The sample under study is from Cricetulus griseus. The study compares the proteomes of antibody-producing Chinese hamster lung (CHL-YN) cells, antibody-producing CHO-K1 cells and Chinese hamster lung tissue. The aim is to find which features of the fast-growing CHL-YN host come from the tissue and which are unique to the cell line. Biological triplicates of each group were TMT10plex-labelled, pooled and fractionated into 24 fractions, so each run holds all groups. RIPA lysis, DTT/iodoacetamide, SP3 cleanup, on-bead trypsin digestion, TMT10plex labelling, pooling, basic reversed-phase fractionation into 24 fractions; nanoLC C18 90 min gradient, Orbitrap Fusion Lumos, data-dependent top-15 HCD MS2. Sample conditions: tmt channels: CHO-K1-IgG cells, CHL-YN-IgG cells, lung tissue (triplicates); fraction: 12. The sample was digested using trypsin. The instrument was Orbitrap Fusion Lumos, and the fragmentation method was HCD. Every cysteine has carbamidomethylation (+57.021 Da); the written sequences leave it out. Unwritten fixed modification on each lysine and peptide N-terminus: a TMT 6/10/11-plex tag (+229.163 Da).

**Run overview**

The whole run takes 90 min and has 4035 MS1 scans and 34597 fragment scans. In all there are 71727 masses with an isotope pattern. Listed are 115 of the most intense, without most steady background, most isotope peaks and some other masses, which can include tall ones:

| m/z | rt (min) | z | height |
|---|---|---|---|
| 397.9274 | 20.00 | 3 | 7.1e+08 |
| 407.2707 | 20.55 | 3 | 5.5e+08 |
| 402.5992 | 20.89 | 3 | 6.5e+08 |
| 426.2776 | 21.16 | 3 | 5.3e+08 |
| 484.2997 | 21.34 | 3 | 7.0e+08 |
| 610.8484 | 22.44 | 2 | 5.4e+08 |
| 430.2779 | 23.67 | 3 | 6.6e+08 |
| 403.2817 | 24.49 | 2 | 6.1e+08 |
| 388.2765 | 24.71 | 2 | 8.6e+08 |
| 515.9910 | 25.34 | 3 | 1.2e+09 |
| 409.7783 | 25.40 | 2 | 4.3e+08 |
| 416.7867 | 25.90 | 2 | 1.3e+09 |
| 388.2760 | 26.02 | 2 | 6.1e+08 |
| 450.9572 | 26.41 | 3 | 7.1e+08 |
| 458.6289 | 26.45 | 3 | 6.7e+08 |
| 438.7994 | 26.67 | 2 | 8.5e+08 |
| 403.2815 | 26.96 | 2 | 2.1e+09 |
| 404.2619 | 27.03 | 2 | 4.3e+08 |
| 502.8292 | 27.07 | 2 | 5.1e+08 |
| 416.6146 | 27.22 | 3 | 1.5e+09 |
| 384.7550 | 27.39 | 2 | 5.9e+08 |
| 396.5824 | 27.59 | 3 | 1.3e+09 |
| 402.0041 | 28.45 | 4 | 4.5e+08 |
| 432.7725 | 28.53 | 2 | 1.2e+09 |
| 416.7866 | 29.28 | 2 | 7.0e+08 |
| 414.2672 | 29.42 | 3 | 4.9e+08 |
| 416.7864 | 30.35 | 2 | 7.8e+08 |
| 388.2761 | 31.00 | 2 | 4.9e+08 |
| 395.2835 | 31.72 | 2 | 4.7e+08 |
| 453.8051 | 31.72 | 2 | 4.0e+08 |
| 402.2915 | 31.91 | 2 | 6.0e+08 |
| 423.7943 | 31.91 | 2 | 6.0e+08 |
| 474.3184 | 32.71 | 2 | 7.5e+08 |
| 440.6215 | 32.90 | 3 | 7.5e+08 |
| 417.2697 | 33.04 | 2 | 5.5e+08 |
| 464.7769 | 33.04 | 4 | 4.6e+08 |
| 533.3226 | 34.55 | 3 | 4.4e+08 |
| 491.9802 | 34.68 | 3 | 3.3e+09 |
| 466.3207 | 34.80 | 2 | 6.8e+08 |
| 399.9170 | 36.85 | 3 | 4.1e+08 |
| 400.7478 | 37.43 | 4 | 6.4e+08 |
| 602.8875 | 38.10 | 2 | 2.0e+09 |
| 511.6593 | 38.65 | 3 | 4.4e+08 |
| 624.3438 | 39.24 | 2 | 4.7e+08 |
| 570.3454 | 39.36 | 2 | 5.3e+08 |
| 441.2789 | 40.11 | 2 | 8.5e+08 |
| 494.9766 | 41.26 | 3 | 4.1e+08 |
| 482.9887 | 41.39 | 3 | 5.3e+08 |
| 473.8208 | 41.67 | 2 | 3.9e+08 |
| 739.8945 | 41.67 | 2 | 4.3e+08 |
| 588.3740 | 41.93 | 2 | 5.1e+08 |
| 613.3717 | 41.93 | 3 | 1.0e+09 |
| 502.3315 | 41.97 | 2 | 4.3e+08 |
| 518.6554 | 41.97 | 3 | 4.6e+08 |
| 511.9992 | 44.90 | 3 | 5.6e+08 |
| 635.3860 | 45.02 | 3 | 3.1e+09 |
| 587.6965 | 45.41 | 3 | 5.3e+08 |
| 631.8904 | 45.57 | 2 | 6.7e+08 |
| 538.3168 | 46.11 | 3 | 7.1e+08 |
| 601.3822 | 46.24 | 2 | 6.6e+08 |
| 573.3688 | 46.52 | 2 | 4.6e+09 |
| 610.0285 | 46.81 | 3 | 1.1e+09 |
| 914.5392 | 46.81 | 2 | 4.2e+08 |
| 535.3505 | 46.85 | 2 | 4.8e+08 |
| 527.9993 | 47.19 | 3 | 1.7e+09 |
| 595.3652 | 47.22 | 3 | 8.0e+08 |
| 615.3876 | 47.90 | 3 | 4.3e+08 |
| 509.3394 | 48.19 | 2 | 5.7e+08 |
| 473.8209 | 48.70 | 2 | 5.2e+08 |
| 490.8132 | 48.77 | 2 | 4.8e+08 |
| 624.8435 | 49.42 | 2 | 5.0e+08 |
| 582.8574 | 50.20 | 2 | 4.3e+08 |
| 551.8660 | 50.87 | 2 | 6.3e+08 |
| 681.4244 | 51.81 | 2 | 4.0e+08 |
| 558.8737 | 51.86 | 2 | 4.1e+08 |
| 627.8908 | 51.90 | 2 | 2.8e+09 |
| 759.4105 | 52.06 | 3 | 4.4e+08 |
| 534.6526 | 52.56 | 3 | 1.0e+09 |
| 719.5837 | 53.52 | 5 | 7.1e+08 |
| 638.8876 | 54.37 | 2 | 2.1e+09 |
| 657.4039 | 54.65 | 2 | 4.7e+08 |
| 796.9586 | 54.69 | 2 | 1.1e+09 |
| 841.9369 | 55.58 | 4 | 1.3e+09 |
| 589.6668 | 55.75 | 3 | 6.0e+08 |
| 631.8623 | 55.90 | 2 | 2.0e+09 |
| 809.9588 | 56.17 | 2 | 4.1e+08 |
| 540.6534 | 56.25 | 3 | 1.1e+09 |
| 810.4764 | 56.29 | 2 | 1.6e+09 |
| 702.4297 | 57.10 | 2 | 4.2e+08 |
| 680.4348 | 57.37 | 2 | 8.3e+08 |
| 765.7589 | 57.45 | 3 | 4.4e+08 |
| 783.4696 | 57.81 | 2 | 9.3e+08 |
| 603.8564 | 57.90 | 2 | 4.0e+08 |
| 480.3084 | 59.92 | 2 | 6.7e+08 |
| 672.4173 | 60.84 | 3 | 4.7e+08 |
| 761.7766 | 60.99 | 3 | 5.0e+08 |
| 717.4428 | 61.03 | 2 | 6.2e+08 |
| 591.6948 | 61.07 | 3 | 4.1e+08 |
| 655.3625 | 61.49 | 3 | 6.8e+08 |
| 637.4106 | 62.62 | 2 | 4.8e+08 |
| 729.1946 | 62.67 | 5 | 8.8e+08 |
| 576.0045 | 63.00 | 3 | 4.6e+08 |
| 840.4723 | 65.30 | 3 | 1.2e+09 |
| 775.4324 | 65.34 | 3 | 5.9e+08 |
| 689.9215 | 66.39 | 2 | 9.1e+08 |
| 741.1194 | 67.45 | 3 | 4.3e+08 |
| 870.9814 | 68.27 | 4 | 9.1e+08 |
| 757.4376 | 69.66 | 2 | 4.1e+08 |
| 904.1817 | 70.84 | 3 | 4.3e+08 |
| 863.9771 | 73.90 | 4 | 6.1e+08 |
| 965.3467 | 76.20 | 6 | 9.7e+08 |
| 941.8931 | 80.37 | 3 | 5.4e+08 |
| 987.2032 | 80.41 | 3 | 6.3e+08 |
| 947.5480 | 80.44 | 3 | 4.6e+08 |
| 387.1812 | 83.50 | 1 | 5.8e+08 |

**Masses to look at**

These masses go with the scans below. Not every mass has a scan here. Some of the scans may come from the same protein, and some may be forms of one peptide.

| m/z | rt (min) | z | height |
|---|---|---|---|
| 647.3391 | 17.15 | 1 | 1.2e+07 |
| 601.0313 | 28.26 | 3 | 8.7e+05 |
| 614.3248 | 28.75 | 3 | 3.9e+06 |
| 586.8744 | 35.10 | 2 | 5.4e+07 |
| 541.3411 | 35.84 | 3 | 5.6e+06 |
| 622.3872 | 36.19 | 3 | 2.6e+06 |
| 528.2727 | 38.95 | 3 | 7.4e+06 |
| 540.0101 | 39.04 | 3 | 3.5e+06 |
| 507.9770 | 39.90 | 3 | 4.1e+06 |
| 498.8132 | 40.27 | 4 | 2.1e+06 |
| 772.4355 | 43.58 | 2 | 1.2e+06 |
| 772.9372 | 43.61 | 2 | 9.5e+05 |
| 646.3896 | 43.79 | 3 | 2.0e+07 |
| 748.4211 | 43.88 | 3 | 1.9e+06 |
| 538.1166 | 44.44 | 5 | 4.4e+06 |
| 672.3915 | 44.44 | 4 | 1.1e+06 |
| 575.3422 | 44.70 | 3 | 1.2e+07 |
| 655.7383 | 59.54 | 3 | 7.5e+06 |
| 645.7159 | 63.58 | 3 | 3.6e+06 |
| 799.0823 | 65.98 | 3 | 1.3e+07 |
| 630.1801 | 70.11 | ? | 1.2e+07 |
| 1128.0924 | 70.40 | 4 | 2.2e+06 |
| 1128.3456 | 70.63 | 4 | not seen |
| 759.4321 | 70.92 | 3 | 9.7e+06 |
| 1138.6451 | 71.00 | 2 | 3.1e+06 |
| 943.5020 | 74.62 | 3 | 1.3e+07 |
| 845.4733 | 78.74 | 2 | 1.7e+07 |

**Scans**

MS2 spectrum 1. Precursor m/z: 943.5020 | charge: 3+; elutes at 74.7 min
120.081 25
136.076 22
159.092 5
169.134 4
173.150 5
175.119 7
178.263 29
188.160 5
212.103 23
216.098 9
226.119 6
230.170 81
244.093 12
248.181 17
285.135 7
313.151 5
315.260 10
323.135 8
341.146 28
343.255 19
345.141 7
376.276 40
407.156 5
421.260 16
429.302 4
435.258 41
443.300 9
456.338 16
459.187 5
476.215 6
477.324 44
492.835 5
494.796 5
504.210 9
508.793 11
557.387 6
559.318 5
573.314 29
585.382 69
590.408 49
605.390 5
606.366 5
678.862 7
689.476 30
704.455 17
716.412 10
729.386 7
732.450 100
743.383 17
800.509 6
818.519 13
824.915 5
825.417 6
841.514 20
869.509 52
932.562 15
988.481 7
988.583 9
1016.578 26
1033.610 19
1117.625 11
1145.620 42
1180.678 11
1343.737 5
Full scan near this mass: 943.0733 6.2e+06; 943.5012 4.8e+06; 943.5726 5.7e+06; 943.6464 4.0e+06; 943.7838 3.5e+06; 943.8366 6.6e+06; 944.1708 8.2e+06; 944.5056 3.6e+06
Peak identities: 376.276 [y1 +K] | 477.324 [y2 +T] | 590.408 [y3 +L] | 689.476 [y4 +V] | 818.519 [y5 +E] | 932.562 [y6 +N] | 1033.610 [y7 +T] | 1180.678 [y8 +F] | 1343.737 [y9 +Y] | 343.255 [b1 +I] | 456.338 [b2 +L] | 585.382 [b3 +E] | 732.450 [b4 +F] | 869.509 [b5 +H] | 435.258 [b5^2+] | 1016.578 [b6 +F] | 508.793 [b6^2+] | 1145.620 [b7 +E] | 573.314 [b7^2+] | 678.862 [b9^2+ +PN] | 743.383 [b10^2+ +E] | 824.915 [b11^2+ +Y] | 800.509 [y5-18] | 315.260 [a1] | 557.387 [a3] | 704.455 [a4] | 841.514 [a5] | 988.583 [a6] | 1117.625 [a7] | 212.103 [internal-PN] | 216.098 [internal-TN] | 244.093 [internal-NE] | 285.135 [internal-FH] | 323.135 [internal-EPN-18] | 341.146 [internal-EPN] | 345.141 [internal-TNE] | 407.156 [internal-NEY] | 504.210 [internal-PNEY] | 120.081 [Imm-F] | 136.076 [Imm-Y] | 230.170 [intact tag] | 825.417 [b11^2+ 13C]
Proposed sequence: ILEFHFEPNEYFTNEVLTK
Estimated confidence: near certain, 99%

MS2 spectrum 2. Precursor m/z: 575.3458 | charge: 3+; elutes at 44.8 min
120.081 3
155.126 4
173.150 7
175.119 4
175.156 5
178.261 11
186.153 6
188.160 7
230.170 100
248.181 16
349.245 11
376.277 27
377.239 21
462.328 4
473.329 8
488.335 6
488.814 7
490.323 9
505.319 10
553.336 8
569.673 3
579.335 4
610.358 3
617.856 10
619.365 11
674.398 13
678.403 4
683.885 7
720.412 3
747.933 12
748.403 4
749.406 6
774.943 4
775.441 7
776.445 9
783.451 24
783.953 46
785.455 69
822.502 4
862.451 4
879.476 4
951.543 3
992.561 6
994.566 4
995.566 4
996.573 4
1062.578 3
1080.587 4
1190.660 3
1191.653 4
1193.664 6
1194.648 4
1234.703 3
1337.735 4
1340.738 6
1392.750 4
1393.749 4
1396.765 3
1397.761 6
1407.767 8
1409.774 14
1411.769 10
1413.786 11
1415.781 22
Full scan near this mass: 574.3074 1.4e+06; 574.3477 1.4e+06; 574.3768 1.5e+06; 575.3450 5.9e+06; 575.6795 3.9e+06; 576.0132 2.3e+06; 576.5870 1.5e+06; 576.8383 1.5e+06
Peak identities: 376.277 [y1 +K] | 505.319 [y2 +E] | 488.814 [y4^2+ +NK] | 553.336 [y5^2+ +E] | 1234.703 [y6 +E] | 617.856 [y6^2+] | 674.398 [y7^2+ +I] | 377.239 [b1 +F] | 490.323 [b2 +I] | 619.365 [b3 +E] | 748.403 [b4 +E] | 862.451 [b5 +N] | 610.358 [b6^2+ +K] | 349.245 [a1] | 462.328 [a2] | 720.412 [a4] | 569.673 [prec-17^3+] | 120.081 [Imm-F] | 230.170 [intact tag]
Proposed sequence: FIEENKEK
Estimated confidence: near certain, 99%

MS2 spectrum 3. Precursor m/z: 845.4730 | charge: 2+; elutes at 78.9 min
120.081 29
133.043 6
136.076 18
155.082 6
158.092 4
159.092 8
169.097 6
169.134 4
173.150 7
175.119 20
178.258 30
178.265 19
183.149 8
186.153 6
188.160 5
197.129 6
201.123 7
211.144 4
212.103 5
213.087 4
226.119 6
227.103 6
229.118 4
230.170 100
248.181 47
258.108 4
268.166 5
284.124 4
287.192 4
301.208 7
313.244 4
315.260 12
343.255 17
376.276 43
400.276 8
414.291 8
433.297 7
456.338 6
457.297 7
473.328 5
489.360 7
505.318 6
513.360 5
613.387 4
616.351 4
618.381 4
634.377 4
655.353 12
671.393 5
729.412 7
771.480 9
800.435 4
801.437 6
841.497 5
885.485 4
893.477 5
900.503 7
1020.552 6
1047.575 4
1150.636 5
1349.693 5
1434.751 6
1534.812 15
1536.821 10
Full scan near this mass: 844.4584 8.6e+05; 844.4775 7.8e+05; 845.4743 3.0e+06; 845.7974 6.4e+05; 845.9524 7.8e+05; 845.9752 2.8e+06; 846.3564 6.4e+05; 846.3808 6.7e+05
Peak identities: 175.119 [y1 +R] | 343.255 [b1 +L] | 457.297 [b2 +N] | 671.393 [b4 +VD] | 800.435 [b5 +E] | 158.092 [y1-17] | 315.260 [a1] | 120.081 [Imm-F] | 230.170 [intact tag]
Proposed sequence: LNVDEVFEQLVR
Estimated confidence: very likely, 90%

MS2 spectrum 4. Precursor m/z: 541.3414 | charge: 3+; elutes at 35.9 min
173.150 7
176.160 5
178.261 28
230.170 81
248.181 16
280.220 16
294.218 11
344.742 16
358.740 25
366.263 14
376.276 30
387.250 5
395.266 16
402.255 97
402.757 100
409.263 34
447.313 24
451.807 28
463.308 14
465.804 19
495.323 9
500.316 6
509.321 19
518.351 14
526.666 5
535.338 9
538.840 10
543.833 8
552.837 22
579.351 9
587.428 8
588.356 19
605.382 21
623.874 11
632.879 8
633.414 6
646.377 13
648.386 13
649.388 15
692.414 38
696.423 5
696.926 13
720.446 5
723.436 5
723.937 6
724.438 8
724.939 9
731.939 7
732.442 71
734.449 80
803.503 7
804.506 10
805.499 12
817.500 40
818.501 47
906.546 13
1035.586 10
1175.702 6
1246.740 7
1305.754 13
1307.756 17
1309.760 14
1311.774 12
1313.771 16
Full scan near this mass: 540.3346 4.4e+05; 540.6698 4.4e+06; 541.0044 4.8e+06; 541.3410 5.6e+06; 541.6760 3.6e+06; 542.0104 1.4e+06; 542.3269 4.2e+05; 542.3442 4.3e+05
Peak identities: 376.276 [y1 +K] | 447.313 [y2 +A] | 518.351 [y3 +A] | 605.382 [y4 +S] | 692.414 [y5 +S] | 805.499 [y6 +L] | 906.546 [y7 +T] | 1035.586 [y8 +E] | 587.428 [b1 +K] | 294.218 [b1^2+] | 358.740 [b2^2+ +E] | 409.263 [b3^2+ +T] | 465.804 [b4^2+ +L] | 509.321 [b5^2+ +S] | 552.837 [b6^2+ +S] | 1175.702 [b7 +A] | 588.356 [b7^2+] | 1246.740 [b8 +A] | 623.874 [b8^2+] | 500.316 [b5-18^2+] | 543.833 [b6-18^2+] | 579.351 [b7-18^2+] | 535.338 [prec-18^3+] | 230.170 [intact tag]
Proposed sequence: KETLSSAAK
Estimated confidence: near certain, 99%

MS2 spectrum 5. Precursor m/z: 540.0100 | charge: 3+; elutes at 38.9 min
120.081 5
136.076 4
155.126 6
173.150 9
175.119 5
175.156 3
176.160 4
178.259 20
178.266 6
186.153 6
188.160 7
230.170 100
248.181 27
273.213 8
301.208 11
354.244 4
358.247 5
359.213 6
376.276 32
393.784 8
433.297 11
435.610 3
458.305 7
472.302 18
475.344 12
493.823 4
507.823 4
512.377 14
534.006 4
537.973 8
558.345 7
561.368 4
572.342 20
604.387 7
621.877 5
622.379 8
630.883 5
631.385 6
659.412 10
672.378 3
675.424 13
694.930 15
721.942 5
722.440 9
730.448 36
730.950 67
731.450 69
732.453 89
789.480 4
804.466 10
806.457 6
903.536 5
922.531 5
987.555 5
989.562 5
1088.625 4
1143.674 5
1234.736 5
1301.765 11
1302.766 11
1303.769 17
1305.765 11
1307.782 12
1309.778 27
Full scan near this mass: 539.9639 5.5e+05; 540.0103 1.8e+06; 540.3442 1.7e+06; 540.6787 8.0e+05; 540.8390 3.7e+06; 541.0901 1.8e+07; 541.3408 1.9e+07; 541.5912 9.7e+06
Peak identities: 376.276 [y1 +K] | 475.344 [y2 +V] | 604.387 [y3 +E] | 675.424 [y4 +A] | 804.466 [y5 +E] | 903.536 [y6 +V] | 659.412 [y8^2+ +GK] | 301.208 [b1 +A] | 358.247 [b3^2+ +GK] | 472.302 [b5^2+ +VE] | 507.823 [b6^2+ +A] | 1143.674 [b7 +E] | 572.342 [b7^2+] | 621.877 [b8^2+ +V] | 273.213 [a1] | 534.006 [prec-18^3+] | 230.170 [intact tag] | 622.379 [b8^2+ 13C]
Proposed sequence: AGKVEAEVK
Estimated confidence: near certain, 99%

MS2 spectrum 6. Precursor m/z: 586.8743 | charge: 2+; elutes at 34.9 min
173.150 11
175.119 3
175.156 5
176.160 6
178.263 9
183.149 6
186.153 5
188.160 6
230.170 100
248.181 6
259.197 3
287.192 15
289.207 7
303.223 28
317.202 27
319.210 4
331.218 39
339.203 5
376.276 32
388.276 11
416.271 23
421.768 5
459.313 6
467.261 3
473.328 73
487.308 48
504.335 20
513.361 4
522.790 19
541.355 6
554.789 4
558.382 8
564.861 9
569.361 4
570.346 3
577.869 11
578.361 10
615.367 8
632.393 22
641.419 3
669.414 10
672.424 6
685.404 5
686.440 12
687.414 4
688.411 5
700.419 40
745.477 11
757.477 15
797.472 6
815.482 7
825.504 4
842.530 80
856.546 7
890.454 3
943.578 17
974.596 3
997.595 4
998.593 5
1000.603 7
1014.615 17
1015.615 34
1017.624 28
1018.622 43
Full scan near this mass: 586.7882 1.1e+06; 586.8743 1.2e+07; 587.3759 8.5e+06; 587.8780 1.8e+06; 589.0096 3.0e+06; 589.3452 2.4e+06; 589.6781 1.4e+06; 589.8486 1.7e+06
Peak identities: 376.276 [y1 +K] | 473.328 [y2 +P] | 686.440 [y4 +VN] | 757.477 [y5 +A] | 856.546 [y6 +V] | 317.202 [b1 +S] | 416.271 [b2 +V] | 487.308 [b3 +A] | 700.419 [b5 +VN] | 797.472 [b6 +P] | 569.361 [y3-18] | 570.346 [y3-17] | 669.414 [y4-17] | 289.207 [a1] | 388.276 [a2] | 459.313 [a3] | 672.424 [a5] | 577.869 [prec-18^2+] | 578.361 [prec-17^2+] | 230.170 [intact tag]
Proposed sequence: SVAVNPK
Estimated confidence: very likely, 95%

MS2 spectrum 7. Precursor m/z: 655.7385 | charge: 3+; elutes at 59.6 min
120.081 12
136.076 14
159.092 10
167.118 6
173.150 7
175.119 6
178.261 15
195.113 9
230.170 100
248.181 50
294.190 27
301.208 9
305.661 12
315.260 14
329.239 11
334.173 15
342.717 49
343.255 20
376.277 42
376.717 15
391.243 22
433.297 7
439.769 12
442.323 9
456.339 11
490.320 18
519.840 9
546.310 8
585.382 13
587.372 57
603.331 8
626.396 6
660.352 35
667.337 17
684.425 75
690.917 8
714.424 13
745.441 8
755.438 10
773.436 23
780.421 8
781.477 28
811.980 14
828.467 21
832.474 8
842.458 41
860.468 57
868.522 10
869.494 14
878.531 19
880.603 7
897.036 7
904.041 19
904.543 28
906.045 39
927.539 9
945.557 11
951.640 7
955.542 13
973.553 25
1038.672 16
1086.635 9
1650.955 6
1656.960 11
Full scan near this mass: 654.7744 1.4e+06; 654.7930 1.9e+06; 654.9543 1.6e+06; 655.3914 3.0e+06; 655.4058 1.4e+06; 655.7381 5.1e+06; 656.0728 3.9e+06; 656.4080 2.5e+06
Peak identities: 376.277 [y1 +K] | 880.603 [y3 +FK] | 951.640 [y4 +A] | 1038.672 [y5 +S] | 519.840 [y5^2+] | 626.396 [y7^2+ +NV] | 690.917 [y8^2+ +E] | 755.438 [y9^2+ +E] | 811.980 [y10^2+ +L] | 343.255 [b1 +L] | 456.339 [b2 +L] | 585.382 [b3 +E] | 714.424 [b4 +E] | 828.467 [b5 +N] | 927.539 [b6 +V] | 315.260 [a1] | 120.081 [Imm-F] | 230.170 [intact tag]
Proposed sequence: LLEENVSAFKK
Estimated confidence: near certain, 99%

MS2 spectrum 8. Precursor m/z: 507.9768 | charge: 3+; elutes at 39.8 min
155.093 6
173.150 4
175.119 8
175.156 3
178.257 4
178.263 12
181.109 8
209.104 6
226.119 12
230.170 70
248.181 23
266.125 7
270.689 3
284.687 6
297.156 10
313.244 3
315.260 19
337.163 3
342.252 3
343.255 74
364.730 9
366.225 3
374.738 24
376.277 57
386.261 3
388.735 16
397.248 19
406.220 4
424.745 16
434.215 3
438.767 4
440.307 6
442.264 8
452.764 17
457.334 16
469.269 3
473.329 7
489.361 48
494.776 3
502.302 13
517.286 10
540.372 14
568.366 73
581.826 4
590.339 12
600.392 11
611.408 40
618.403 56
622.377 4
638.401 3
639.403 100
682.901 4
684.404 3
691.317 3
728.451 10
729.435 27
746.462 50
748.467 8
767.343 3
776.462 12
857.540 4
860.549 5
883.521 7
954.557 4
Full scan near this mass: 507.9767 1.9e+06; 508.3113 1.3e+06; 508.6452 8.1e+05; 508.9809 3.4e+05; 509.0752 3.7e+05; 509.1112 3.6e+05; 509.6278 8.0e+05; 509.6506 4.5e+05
Peak identities: 376.277 [y1 +K] | 489.361 [y2 +L] | 618.403 [y3 +E] | 746.462 [y4 +Q] | 883.521 [y5 +H] | 442.264 [y5^2+] | 954.557 [y6 +A] | 590.339 [y8^2+ +PQ] | 343.255 [b1 +L] | 440.307 [b2 +P] | 568.366 [b3 +Q] | 639.403 [b4 +A] | 776.462 [b5 +H] | 388.735 [b5^2+] | 452.764 [b6^2+ +Q] | 517.286 [b7^2+ +E] | 600.392 [y3-18] | 728.451 [y4-18] | 729.435 [y4-17] | 364.730 [y4-18^2+] | 469.269 [y6-17^2+] | 581.826 [y8-17^2+] | 622.377 [b4-17] | 315.260 [a1] | 540.372 [a3] | 611.408 [a4] | 748.467 [a5] | 502.302 [prec-17^3+] | 181.109 [internal-AH-28] | 209.104 [internal-AH] | 226.119 [internal-PQ] | 266.125 [internal-HQ] | 297.156 [internal-PQA] | 337.163 [internal-QAH] | 434.215 [internal-PQAH] | 691.317 [internal-PQAHQE] | 230.170 [intact tag]
Proposed sequence: LPQAHQELK
Estimated confidence: near certain, 99%

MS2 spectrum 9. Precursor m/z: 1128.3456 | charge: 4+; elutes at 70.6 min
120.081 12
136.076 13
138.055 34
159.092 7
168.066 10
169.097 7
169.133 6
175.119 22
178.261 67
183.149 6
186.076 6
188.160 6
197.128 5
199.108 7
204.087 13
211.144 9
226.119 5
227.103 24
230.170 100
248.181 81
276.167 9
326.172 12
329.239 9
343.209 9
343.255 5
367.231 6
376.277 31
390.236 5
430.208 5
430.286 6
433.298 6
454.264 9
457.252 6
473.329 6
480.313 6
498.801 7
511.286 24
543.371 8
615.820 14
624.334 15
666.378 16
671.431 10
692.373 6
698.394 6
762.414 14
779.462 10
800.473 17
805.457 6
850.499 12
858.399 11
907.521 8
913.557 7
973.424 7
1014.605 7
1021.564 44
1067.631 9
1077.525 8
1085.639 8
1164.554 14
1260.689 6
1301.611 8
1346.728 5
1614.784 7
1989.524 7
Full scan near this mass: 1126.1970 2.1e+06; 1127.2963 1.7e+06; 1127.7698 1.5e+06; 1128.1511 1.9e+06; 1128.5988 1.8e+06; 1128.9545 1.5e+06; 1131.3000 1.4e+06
Peak identities: 175.119 [y1 +R] | 276.167 [y2 +T] | 762.414 [y6] | 1077.525 [y9 +GEE] | 1164.554 [y10 +S] | 1301.611 [y11 +H] | 329.239 [b1 +V] | 430.286 [b2 +T] | 543.371 [b3 +I] | 671.431 [b4 +Q] | 800.473 [b5 +E] | 913.557 [b6 +L] | 1014.605 [b7 +T] | 1085.639 [b8 +A] | 1067.631 [b8-18] | 120.081 [Imm-F] | 230.170 [intact tag]
Proposed sequence: VTIQELTAPLLTTAQAKPGETQEEEAHSGEEPFIETR with an M+1 precursor
Estimated confidence: very likely, 90%

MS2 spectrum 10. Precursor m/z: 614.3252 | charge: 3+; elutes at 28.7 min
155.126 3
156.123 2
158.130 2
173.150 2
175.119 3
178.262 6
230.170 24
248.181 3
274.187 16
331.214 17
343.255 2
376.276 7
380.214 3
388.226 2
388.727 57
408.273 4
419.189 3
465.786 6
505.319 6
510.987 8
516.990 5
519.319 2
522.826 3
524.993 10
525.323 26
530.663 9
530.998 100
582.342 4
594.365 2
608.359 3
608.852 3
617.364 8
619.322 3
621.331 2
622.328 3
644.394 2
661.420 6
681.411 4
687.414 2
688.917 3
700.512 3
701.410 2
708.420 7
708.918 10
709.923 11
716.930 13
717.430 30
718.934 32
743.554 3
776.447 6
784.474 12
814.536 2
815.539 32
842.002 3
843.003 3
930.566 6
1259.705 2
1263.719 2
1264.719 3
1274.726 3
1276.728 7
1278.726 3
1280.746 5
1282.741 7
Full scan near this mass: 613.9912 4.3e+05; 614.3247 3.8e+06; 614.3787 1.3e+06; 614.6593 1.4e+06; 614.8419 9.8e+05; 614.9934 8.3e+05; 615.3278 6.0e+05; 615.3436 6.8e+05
Peak identities: no assignments
Proposed sequence: unknown

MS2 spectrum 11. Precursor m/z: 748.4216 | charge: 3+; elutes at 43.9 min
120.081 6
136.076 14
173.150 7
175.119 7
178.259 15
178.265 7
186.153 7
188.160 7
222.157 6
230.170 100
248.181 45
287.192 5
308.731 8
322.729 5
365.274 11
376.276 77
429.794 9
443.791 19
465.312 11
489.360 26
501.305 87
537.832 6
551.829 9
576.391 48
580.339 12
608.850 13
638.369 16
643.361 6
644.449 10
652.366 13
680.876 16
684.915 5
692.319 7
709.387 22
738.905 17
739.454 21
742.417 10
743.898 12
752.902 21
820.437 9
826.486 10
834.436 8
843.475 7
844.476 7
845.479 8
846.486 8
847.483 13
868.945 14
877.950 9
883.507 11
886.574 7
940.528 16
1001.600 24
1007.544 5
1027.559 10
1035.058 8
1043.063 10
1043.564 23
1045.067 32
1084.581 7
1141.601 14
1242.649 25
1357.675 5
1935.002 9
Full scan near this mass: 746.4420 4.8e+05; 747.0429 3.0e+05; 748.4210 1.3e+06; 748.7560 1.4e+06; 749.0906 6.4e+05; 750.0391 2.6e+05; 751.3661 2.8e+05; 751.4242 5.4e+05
Peak identities: 376.276 [y1 +K] | 489.360 [y2 +I] | 576.391 [y3 +S] | 739.454 [y4 +Y] | 826.486 [y5 +S] | 883.507 [y6 +G] | 940.528 [y7 +G] | 1027.559 [y8 +S] | 1084.581 [y9 +G] | 1141.601 [y10 +G] | 1242.649 [y11 +T] | 1357.675 [y12 +D] | 287.192 [b1 +G] | 644.449 [b2 +K] | 322.729 [b2^2+] | 886.574 [b4 +IE] | 443.791 [b4^2+] | 1001.600 [b5 +D] | 501.305 [b5^2+] | 551.829 [b6^2+ +T] | 580.339 [b7^2+ +G] | 608.850 [b8^2+ +G] | 652.366 [b9^2+ +S] | 680.876 [b10^2+ +G] | 709.387 [b11^2+ +G] | 752.902 [b12^2+ +S] | 834.436 [b13^2+ +Y] | 877.950 [b14^2+ +S] | 643.361 [b9-18^2+] | 743.898 [b12-18^2+] | 868.945 [b14-18^2+] | 742.417 [prec-18^3+] | 136.076 [Imm-Y] | 230.170 [intact tag]
Proposed sequence: GKIEDTGGSGGSYSIK
Estimated confidence: near certain, 99%

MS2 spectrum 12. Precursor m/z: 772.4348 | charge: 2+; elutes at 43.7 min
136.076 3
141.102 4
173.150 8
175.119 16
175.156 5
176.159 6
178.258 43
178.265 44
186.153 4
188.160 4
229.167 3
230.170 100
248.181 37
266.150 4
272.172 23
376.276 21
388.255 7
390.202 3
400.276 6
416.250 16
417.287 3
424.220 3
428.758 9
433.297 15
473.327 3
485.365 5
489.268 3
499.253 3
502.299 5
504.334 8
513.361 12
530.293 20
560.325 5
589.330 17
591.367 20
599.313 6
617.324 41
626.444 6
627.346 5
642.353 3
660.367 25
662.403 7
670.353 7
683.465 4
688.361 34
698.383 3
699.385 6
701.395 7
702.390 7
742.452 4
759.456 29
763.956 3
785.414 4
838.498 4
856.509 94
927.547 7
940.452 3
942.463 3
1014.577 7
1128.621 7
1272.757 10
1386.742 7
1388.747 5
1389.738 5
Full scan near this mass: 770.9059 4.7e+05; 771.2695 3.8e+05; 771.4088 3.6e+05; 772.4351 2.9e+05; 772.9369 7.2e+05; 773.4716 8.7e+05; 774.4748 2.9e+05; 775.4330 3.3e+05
Peak identities: 376.276 [y1 +K] | 433.297 [y2 +G] | 504.334 [y3 +A] | 591.367 [y4 +S] | 662.403 [y5 +A] | 759.456 [y6 +P] | 856.509 [y7 +P] | 428.758 [y7^2+] | 927.547 [y8 +A] | 1014.577 [y9 +S] | 1128.621 [y10 +N] | 416.250 [b1 +W] | 530.293 [b2 +N] | 617.324 [b3 +S] | 688.361 [b4 +A] | 785.414 [b5 +P] | 838.498 [y7-18] | 599.313 [b3-18] | 670.353 [b4-18] | 388.255 [a1] | 502.299 [a2] | 589.330 [a3] | 660.367 [a4] | 266.150 [internal-APP] | 424.220 [internal-PPASA] | 230.170 [intact tag]
Proposed sequence: WNSAPPASAGK
Estimated confidence: near certain, 99%

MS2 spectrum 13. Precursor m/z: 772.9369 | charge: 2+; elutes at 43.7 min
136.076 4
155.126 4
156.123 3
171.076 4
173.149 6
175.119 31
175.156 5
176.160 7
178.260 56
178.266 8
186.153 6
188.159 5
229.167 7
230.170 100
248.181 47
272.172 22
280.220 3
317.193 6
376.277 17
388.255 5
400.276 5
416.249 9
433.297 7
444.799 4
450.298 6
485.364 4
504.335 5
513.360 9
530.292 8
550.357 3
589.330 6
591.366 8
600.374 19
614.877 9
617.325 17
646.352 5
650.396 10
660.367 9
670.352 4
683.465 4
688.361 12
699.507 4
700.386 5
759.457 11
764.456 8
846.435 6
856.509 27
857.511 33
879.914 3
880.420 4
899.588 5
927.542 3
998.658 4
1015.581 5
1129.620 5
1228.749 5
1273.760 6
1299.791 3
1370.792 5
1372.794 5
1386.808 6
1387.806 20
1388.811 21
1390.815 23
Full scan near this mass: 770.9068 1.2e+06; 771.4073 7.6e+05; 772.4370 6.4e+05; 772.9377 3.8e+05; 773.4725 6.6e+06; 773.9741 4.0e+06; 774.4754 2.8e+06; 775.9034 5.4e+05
Peak identities: 376.277 [y1 +K] | 433.297 [y2 +G] | 504.335 [y3 +A] | 591.366 [y4 +S] | 759.457 [y6 +PA] | 856.509 [y7 +P] | 927.542 [y8 +A] | 416.249 [b1 +W] | 530.292 [b2 +N] | 617.325 [b3 +S] | 688.361 [b4 +A] | 670.352 [b4-18] | 388.255 [a1] | 589.330 [a3] | 660.367 [a4] | 230.170 [intact tag] | 857.511 [y7 13C]
Proposed sequence: WNSAPPASAGK with an M+1 precursor
Estimated confidence: near certain, 99%

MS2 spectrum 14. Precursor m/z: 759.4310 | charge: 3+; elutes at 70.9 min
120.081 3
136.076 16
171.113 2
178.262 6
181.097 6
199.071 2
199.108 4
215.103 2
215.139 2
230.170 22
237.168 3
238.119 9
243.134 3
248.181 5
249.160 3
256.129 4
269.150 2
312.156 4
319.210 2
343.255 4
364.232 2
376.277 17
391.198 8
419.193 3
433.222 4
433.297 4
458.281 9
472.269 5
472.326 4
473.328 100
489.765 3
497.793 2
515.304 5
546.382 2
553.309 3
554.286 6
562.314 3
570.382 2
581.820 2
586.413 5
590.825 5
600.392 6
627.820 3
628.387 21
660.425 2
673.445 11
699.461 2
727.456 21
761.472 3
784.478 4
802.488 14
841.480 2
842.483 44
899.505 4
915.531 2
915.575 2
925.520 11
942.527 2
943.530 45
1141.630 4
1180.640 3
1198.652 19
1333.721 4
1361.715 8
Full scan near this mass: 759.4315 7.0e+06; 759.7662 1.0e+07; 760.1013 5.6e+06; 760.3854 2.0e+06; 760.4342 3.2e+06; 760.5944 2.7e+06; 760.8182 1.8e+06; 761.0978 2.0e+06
Peak identities: 376.277 [y1 +K] | 473.328 [y2 +P] | 237.168 [y2^2+] | 586.413 [y3 +L] | 673.445 [y4 +S] | 802.488 [y5 +E] | 915.575 [y6 +I] | 343.255 [b1 +L] | 458.281 [b2 +D] | 515.304 [b3 +G] | 628.387 [b4 +L] | 727.456 [b5 +V] | 842.483 [b6 +D] | 943.530 [b7 +T] | 1141.630 [b9 +PT] | 1198.652 [b10 +G] | 1361.715 [b11 +Y] | 784.478 [y5-18] | 925.520 [b7-18] | 1180.640 [b10-18] | 600.392 [a4] | 699.461 [a5] | 915.531 [a7] | 1333.721 [a11] | 171.113 [internal-GL] | 181.097 [internal-TP-18] | 199.108 [internal-TP] | 215.103 [internal-VD] | 215.139 [internal-IE-28] | 238.119 [internal-PTG-18] | 243.134 [internal-IE] | 256.129 [internal-PTG] | 419.193 [internal-PTGY] | 136.076 [Imm-Y] | 230.170 [intact tag]
Proposed sequence: LDGLVDTPTGYIESLPK
Estimated confidence: near certain, 99%

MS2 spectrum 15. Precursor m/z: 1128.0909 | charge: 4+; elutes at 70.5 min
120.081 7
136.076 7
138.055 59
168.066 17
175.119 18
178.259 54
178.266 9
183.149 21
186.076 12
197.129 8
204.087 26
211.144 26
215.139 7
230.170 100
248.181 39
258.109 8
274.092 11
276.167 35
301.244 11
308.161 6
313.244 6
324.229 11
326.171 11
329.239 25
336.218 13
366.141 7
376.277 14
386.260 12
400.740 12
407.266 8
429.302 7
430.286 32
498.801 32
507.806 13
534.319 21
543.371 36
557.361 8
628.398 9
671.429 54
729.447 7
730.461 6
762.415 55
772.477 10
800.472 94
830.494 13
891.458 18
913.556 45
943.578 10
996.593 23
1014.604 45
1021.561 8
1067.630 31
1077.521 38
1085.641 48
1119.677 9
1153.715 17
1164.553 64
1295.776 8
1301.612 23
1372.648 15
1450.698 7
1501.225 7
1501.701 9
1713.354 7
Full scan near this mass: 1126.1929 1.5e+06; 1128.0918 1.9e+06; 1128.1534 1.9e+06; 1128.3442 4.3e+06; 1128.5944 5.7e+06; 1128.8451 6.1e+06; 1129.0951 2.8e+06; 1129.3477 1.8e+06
Peak identities: 175.119 [y1 +R] | 276.167 [y2 +T] | 762.415 [y6] | 891.458 [y7 +E] | 1077.521 [y9 +GE] | 1164.553 [y10 +S] | 1301.612 [y11 +H] | 1372.648 [y12 +A] | 1501.701 [y13 +E] | 329.239 [b1 +V] | 430.286 [b2 +T] | 543.371 [b3 +I] | 671.429 [b4 +Q] | 800.472 [b5 +E] | 913.556 [b6 +L] | 1014.604 [b7 +T] | 1085.641 [b8 +A] | 1295.776 [b10 +PL] | 1119.677 [b17^2+] | 996.593 [b7-18] | 1067.630 [b8-18] | 301.244 [a1] | 772.477 [a5] | 183.149 [internal-PL-28] | 197.129 [internal-TI-18] | 211.144 [internal-PL] | 215.139 [internal-TI] | 258.109 [internal-QE] | 324.229 [internal-PLL] | 429.302 [internal-AK] | 557.361 [internal-QAK] | 628.398 [internal-AQAK] | 120.081 [Imm-F] | 230.170 [intact tag]
Proposed sequence: VTIQELTAPLLTTAQAKPGETQEEEAHSGEEPFIETR
Estimated confidence: near certain, 99%

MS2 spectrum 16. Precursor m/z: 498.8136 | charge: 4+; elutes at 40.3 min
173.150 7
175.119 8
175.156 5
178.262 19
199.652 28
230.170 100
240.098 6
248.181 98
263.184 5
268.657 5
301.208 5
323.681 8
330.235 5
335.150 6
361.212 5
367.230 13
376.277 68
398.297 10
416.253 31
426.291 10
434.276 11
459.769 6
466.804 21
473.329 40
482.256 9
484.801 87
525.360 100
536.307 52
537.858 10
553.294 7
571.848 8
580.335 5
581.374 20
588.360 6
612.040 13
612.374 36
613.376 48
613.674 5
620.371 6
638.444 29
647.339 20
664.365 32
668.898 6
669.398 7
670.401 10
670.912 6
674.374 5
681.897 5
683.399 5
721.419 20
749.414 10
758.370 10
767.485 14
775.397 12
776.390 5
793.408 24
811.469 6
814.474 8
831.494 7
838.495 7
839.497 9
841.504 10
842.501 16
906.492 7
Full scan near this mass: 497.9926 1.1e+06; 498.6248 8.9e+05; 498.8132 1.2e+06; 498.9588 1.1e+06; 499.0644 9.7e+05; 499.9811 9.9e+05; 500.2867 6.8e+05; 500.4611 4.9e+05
Peak identities: 376.277 [y1 +K] | 473.329 [y2 +P] | 537.858 [y5^2+ +PFK] | 581.374 [y6^2+ +S] | 831.494 [b3 +EKD] | 416.253 [b3^2+] | 459.769 [b4^2+ +S] | 814.474 [b3-17] | 230.170 [intact tag]
Proposed sequence: EKDSPFKPK
Estimated confidence: near certain, 98%

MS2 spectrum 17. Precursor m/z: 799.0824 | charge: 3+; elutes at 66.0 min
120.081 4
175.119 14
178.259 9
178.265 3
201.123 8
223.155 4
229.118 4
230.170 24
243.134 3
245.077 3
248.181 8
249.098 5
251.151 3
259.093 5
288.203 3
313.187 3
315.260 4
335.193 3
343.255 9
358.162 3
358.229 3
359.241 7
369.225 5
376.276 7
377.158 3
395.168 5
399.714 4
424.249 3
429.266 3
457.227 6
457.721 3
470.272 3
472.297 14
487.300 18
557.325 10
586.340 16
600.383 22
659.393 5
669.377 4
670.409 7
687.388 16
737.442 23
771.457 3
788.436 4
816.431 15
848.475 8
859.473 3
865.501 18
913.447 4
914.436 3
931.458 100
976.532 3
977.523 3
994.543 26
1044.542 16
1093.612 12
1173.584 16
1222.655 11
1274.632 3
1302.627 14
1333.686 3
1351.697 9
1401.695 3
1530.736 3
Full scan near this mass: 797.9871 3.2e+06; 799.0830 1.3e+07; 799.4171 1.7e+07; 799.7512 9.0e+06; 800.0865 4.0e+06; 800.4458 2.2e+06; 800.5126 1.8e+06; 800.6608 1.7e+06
Peak identities: 175.119 [y1 +R] | 288.203 [y2 +I] | 359.241 [y3 +A] | 487.300 [y4 +Q] | 600.383 [y5 +I] | 737.442 [y6 +H] | 369.225 [y6^2+] | 865.501 [y7 +Q] | 994.543 [y8 +E] | 1093.612 [y9 +V] | 1222.655 [y10 +E] | 1351.697 [y11 +E] | 343.255 [b1 +L] | 472.297 [b2 +E] | 586.340 [b3 +N] | 687.388 [b4 +T] | 816.431 [b5 +E] | 931.458 [b6 +D] | 1044.542 [b7 +I] | 1173.584 [b8 +E] | 1302.627 [b9 +E] | 1401.695 [b10 +V] | 1530.736 [b11 +E] | 470.272 [y4-17] | 848.475 [y7-17] | 976.532 [y8-18] | 977.523 [y8-17] | 1333.686 [y11-18] | 669.377 [b4-18] | 913.447 [b6-18] | 914.436 [b6-17] | 315.260 [a1] | 659.393 [a4] | 788.436 [a5] | 1274.632 [a9] | 201.123 [internal-DI-28] | 223.155 [internal-HI-28] | 229.118 [internal-DI] | 243.134 [internal-IE] | 245.077 [internal-ED] | 251.151 [internal-HI] | 259.093 [internal-EE] | 313.187 [internal-IQA] | 358.162 [internal-EDI] | 377.158 [internal-EQH-18] | 395.168 [internal-EQH] | 230.170 [intact tag]
Proposed sequence: LENTEDIEEVEQHIQAIR
Estimated confidence: near certain, 99%

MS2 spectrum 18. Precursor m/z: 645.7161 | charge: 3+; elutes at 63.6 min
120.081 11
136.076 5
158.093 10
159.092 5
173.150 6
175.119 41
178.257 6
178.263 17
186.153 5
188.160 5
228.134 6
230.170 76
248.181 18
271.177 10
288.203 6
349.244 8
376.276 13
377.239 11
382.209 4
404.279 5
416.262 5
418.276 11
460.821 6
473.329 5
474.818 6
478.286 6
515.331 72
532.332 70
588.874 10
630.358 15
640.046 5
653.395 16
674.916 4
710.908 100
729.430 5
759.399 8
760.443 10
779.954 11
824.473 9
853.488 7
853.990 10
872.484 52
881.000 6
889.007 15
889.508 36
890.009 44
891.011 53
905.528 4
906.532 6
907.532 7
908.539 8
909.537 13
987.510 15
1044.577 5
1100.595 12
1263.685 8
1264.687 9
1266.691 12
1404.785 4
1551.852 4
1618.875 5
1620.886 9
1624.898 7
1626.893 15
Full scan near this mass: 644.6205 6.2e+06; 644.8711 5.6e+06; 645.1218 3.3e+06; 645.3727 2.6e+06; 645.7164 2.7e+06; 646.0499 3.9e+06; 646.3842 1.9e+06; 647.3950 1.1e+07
Peak identities: 175.119 [y1 +R] | 288.203 [y2 +L] | 416.262 [y3 +Q] | 515.331 [y4 +V] | 630.358 [y5 +D] | 759.399 [y6 +E] | 872.484 [y7 +L] | 987.510 [y8 +D] | 1100.595 [y9 +L] | 729.430 [y10^2+ +K] | 779.954 [y11^2+ +T] | 377.239 [b1 +F] | 478.286 [b2 +T] | 418.276 [b3^2+ +K] | 474.818 [b4^2+ +L] | 532.332 [b5^2+ +D] | 588.874 [b6^2+ +L] | 653.395 [b7^2+ +E] | 710.908 [b8^2+ +D] | 760.443 [b9^2+ +V] | 824.473 [b10^2+ +Q] | 158.093 [y1-17] | 271.177 [y2-17] | 349.244 [a1] | 640.046 [prec-17^3+] | 228.134 [internal-VQ] | 120.081 [Imm-F] | 230.170 [intact tag]
Proposed sequence: FTKLDLEDVQLR
Estimated confidence: near certain, 99%

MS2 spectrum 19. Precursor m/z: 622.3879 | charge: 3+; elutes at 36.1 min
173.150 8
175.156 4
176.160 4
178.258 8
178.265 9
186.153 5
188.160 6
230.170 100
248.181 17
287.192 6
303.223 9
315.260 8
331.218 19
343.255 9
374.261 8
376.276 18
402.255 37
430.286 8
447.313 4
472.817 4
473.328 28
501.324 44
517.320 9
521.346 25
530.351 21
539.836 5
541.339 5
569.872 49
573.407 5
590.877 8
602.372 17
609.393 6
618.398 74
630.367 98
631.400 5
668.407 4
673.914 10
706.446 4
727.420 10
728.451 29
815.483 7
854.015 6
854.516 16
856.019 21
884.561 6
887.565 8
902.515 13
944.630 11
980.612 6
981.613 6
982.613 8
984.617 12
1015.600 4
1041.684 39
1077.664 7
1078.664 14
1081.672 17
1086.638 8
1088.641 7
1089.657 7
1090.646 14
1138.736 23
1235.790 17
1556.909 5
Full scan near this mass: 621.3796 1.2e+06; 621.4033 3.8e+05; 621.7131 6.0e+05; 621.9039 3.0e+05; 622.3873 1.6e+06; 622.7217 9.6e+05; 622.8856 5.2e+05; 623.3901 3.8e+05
Peak identities: 376.276 [y1 +K] | 473.328 [y2 +P] | 530.351 [y3 +G] | 944.630 [y5 +GK] | 472.817 [y5^2+] | 1041.684 [y6 +P] | 521.346 [y6^2+] | 1138.736 [y7 +P] | 569.872 [y7^2+] | 1235.790 [y8 +P] | 618.398 [y8^2+] | 331.218 [b1 +T] | 402.255 [b2 +A] | 501.324 [b3 +V] | 630.367 [b4 +E] | 727.420 [b5 +P] | 668.407 [b9^2+] | 673.914 [y9-18^2+] | 303.223 [a1] | 374.261 [a2] | 602.372 [a4] | 609.393 [internal-PPGK] | 706.446 [internal-PPPGK] | 230.170 [intact tag]
Proposed sequence: TAVEPPPGKGPK
Estimated confidence: near certain, 99%

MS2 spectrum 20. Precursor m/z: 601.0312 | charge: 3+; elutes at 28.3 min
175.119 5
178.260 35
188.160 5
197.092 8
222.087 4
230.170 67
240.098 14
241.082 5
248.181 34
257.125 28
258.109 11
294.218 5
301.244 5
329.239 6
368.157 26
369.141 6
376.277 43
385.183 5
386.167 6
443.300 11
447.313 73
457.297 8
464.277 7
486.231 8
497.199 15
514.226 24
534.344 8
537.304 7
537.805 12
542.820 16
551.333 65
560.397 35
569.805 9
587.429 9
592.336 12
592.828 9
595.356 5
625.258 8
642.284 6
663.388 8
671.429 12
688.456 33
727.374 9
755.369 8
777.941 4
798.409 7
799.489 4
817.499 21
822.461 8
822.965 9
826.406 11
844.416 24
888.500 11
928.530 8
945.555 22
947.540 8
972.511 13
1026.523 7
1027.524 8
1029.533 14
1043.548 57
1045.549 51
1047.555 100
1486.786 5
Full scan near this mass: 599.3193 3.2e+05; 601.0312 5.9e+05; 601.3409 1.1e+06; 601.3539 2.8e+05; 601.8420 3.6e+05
Peak identities: 376.277 [y1 +K] | 534.344 [y3 +GT] | 663.388 [y4 +E] | 888.500 [y6 +PQ] | 587.429 [b1 +K] | 294.218 [b1^2+] | 457.297 [b4^2+ +PTQ] | 595.356 [prec-17^3+] | 230.170 [intact tag]
Proposed sequence: KPTQPQEGTK
Estimated confidence: very likely, 90%

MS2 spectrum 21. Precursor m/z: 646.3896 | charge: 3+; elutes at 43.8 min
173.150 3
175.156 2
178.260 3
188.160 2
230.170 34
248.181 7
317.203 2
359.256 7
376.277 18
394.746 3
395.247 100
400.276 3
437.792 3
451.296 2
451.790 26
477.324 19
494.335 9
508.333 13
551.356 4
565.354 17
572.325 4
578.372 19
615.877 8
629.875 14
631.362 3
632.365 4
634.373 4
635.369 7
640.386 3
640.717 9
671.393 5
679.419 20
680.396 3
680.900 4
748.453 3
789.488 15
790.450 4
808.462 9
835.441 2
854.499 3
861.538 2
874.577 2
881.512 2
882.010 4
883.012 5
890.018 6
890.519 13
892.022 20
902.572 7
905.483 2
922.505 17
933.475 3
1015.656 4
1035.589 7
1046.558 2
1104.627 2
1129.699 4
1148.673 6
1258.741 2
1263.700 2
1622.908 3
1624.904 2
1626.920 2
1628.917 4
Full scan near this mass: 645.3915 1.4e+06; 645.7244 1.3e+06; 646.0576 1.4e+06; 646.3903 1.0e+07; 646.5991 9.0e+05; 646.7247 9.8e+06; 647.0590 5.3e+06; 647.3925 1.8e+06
Peak identities: 376.277 [y1 +K] | 477.324 [y2 +T] | 578.372 [y3 +T] | 679.419 [y4 +T] | 808.462 [y5 +E] | 922.505 [y6 +N] | 1035.589 [y7 +I] | 1148.673 [y8 +I] | 1263.700 [y9 +D] | 317.203 [b1 +S] | 789.488 [b3 +KD] | 395.247 [b3^2+] | 902.572 [b4 +I] | 451.790 [b4^2+] | 1015.656 [b5 +I] | 508.333 [b5^2+] | 1129.699 [b6 +N] | 565.354 [b6^2+] | 1258.741 [b7 +E] | 629.875 [b7^2+] | 680.396 [b8^2+ +T] | 790.450 [y5-18] | 905.483 [y6-17] | 671.393 [b8-18^2+] | 874.577 [a4] | 640.386 [prec-18^3+] | 640.717 [prec-17^3+] | 230.170 [intact tag] | 680.900 [b8^2+ 13C]
Proposed sequence: SKDIINETTTK
Estimated confidence: near certain, 99%

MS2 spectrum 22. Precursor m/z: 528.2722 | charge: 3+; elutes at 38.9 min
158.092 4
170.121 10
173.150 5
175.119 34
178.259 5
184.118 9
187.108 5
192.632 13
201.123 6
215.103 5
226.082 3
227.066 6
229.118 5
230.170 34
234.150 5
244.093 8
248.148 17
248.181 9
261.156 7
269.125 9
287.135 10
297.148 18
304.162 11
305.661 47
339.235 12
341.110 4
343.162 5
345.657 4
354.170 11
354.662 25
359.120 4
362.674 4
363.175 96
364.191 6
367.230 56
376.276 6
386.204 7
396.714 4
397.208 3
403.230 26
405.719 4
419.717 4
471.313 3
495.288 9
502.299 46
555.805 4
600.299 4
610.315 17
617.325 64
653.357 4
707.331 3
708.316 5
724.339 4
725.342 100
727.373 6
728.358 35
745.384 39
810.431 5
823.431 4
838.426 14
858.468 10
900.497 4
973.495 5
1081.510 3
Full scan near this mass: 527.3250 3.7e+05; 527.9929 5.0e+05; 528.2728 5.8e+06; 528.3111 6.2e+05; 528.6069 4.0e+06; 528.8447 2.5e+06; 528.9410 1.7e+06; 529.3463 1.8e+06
Peak identities: 175.119 [y1 +R] | 304.162 [y2 +E] | 403.230 [y3 +V] | 502.299 [y4 +V] | 617.325 [y5 +D] | 745.384 [y6 +Q] | 858.468 [y7 +L] | 973.495 [y8 +D] | 367.230 [b1 +H] | 184.118 [b1^2+] | 495.288 [b2 +Q] | 248.148 [b2^2+] | 610.315 [b3 +D] | 305.661 [b3^2+] | 725.342 [b4 +D] | 363.175 [b4^2+] | 838.426 [b5 +L] | 419.717 [b5^2+] | 1081.510 [b7 +QD] | 158.092 [y1-17] | 287.135 [y2-17] | 386.204 [y3-17] | 600.299 [y5-17] | 727.373 [y6-18] | 728.358 [y6-17] | 364.191 [y6-18^2+] | 297.148 [b3-17^2+] | 707.331 [b4-18] | 708.316 [b4-17] | 354.170 [b4-18^2+] | 354.662 [b4-17^2+] | 339.235 [a1] | 810.431 [a5] | 187.108 [internal-DV-28] | 201.123 [internal-DL-28] | 215.103 [internal-DV] | 229.118 [internal-DL] | 244.093 [internal-QD] | 343.162 [internal-QDV] | 359.120 [internal-QDD] | 230.170 [intact tag]
Proposed sequence: HQDDLQDVVER
Estimated confidence: near certain, 99%

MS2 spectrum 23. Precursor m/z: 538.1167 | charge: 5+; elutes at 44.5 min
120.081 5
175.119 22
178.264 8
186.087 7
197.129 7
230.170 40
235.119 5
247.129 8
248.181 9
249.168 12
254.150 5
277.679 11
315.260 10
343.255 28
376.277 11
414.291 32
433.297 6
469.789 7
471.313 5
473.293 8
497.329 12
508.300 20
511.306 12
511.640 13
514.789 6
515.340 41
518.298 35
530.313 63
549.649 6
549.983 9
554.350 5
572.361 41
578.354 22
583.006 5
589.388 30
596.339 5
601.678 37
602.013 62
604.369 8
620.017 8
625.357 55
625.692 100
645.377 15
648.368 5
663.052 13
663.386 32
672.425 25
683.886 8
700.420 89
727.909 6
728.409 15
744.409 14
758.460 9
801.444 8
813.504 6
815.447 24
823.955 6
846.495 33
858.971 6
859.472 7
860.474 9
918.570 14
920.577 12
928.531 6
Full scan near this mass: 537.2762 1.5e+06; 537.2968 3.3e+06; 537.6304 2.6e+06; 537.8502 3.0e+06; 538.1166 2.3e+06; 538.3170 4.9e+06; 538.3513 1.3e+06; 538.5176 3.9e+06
Peak identities: 175.119 [y1 +R] | 508.300 [y4 +PHV] | 846.495 [y7 +PLQ] | 530.313 [y9^2+ +GR] | 511.306 [y11^3+ +KD] | 549.649 [y12^3+ +D] | 601.678 [y14^3+ +GV] | 625.357 [y15^3+ +A] | 663.052 [y16^3+ +I] | 343.255 [b1 +I] | 414.291 [b2 +A] | 515.340 [b3 +T] | 572.361 [b4 +G] | 700.420 [b5 +Q] | 813.504 [b6 +I] | 928.531 [y15-18^2+] | 497.329 [b3-18] | 554.350 [b4-18] | 315.260 [a1] | 672.425 [a5] | 186.087 [internal-GQ] | 235.119 [internal-PH] | 473.293 [internal-DK] | 230.170 [intact tag] | 511.640 [y11^3+ 13C] | 549.983 [y12^3+ 13C] | 602.013 [y14^3+ 13C] | 625.692 [y15^3+ 13C]
Proposed sequence: IATGQIAGVDKDGRPLQPHVR
Estimated confidence: near certain, 99%

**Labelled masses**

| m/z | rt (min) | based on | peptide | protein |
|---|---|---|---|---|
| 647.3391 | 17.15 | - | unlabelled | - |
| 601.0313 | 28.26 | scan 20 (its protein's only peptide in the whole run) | KPTQPQEGTK | Tex2 (rests on one peptide) |
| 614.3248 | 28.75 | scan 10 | unlabelled | - |
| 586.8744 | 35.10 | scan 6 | SVAVNPK | Smc4 |
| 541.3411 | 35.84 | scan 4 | KETLSSAAK | Eml4 |
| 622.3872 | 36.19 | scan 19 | TAVEPPPGKGPK | Eml4 |
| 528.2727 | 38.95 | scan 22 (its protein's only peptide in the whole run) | HQDDLQDVVER | Deoxyribonuclease TATDN1 (A0A8C2LS11) (rests on one peptide) |
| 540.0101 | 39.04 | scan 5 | AGKVEAEVK | Smc4 |
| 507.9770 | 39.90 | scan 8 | LPQAHQELK | Smc4 |
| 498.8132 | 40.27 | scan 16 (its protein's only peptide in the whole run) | EKDSPFKPK | Rbbp5 (rests on one peptide) |
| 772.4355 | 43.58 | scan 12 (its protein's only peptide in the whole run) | WNSAPPASAGK | Mtdh (rests on one peptide) |
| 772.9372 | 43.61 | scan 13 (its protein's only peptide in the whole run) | WNSAPPASAGK with an M+1 precursor | Mtdh (rests on one peptide) |
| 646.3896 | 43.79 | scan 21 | SKDIINETTTK | Smc4 |
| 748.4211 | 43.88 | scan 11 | GKIEDTGGSGGSYSIK | Becn1 |
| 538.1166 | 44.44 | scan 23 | IATGQIAGVDKDGRPLQPHVR | Eml4 |
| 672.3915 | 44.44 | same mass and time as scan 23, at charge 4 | IATGQIAGVDKDGRPLQPHVR | Eml4 |
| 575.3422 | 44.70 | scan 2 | FIEENKEK | Smc4 |
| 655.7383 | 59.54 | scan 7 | LLEENVSAFKK | Smc4 |
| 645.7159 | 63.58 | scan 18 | FTKLDLEDVQLR | Smc4 |
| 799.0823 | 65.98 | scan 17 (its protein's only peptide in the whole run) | LENTEDIEEVEQHIQAIR | Lmbrd1 (rests on one peptide) |
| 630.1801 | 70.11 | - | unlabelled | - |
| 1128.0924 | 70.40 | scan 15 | VTIQELTAPLLTTAQAKPGETQEEEAHSGEEPFIETR | Becn1 |
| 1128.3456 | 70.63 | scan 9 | VTIQELTAPLLTTAQAKPGETQEEEAHSGEEPFIETR with an M+1 precursor | Becn1 |
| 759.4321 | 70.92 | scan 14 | LDGLVDTPTGYIESLPK | Nucleosome assembly protein 1-like 1 isoform 1 (A0A061IHW7) |
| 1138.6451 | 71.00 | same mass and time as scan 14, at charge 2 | LDGLVDTPTGYIESLPK | Nucleosome assembly protein 1-like 1 isoform 1 (A0A061IHW7) |
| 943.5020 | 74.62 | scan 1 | ILEFHFEPNEYFTNEVLTK | Nucleosome assembly protein 1-like 1 isoform 1 (A0A061IHW7) |
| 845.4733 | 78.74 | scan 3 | LNVDEVFEQLVR | Rras |

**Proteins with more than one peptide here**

- Scans 1 and 14: 2 peptides of Nucleosome assembly protein 1-like 1 isoform 1 (H671_1g2981, A0A061IHW7). These scans cover residues 97-113 and 254-272 of its 569 residues.
- Scans 2, 5, 6, 7, 8, 18 and 21: 7 peptides of Structural maintenance of chromosomes protein (Smc4, A0A8C2MZE3). These scans cover residues 380-399, 433-443, 546-554, 856-866, 875-883 and 1272-1278 of its 1286 residues.
- Scans 4, 19 and 23: 3 peptides of Echinoderm microtubule-associated protein-like 4 (Eml4, A0A8C2QCD9). These scans cover residues 104-112, 335-355 and 496-507 of its 988 residues.
- Scans 9, 11 and 15: 2 peptides of Beclin-1 (Becn1, A0A9J7H6U5). These scans cover residues 36-72 and 412-427 of its 461 residues.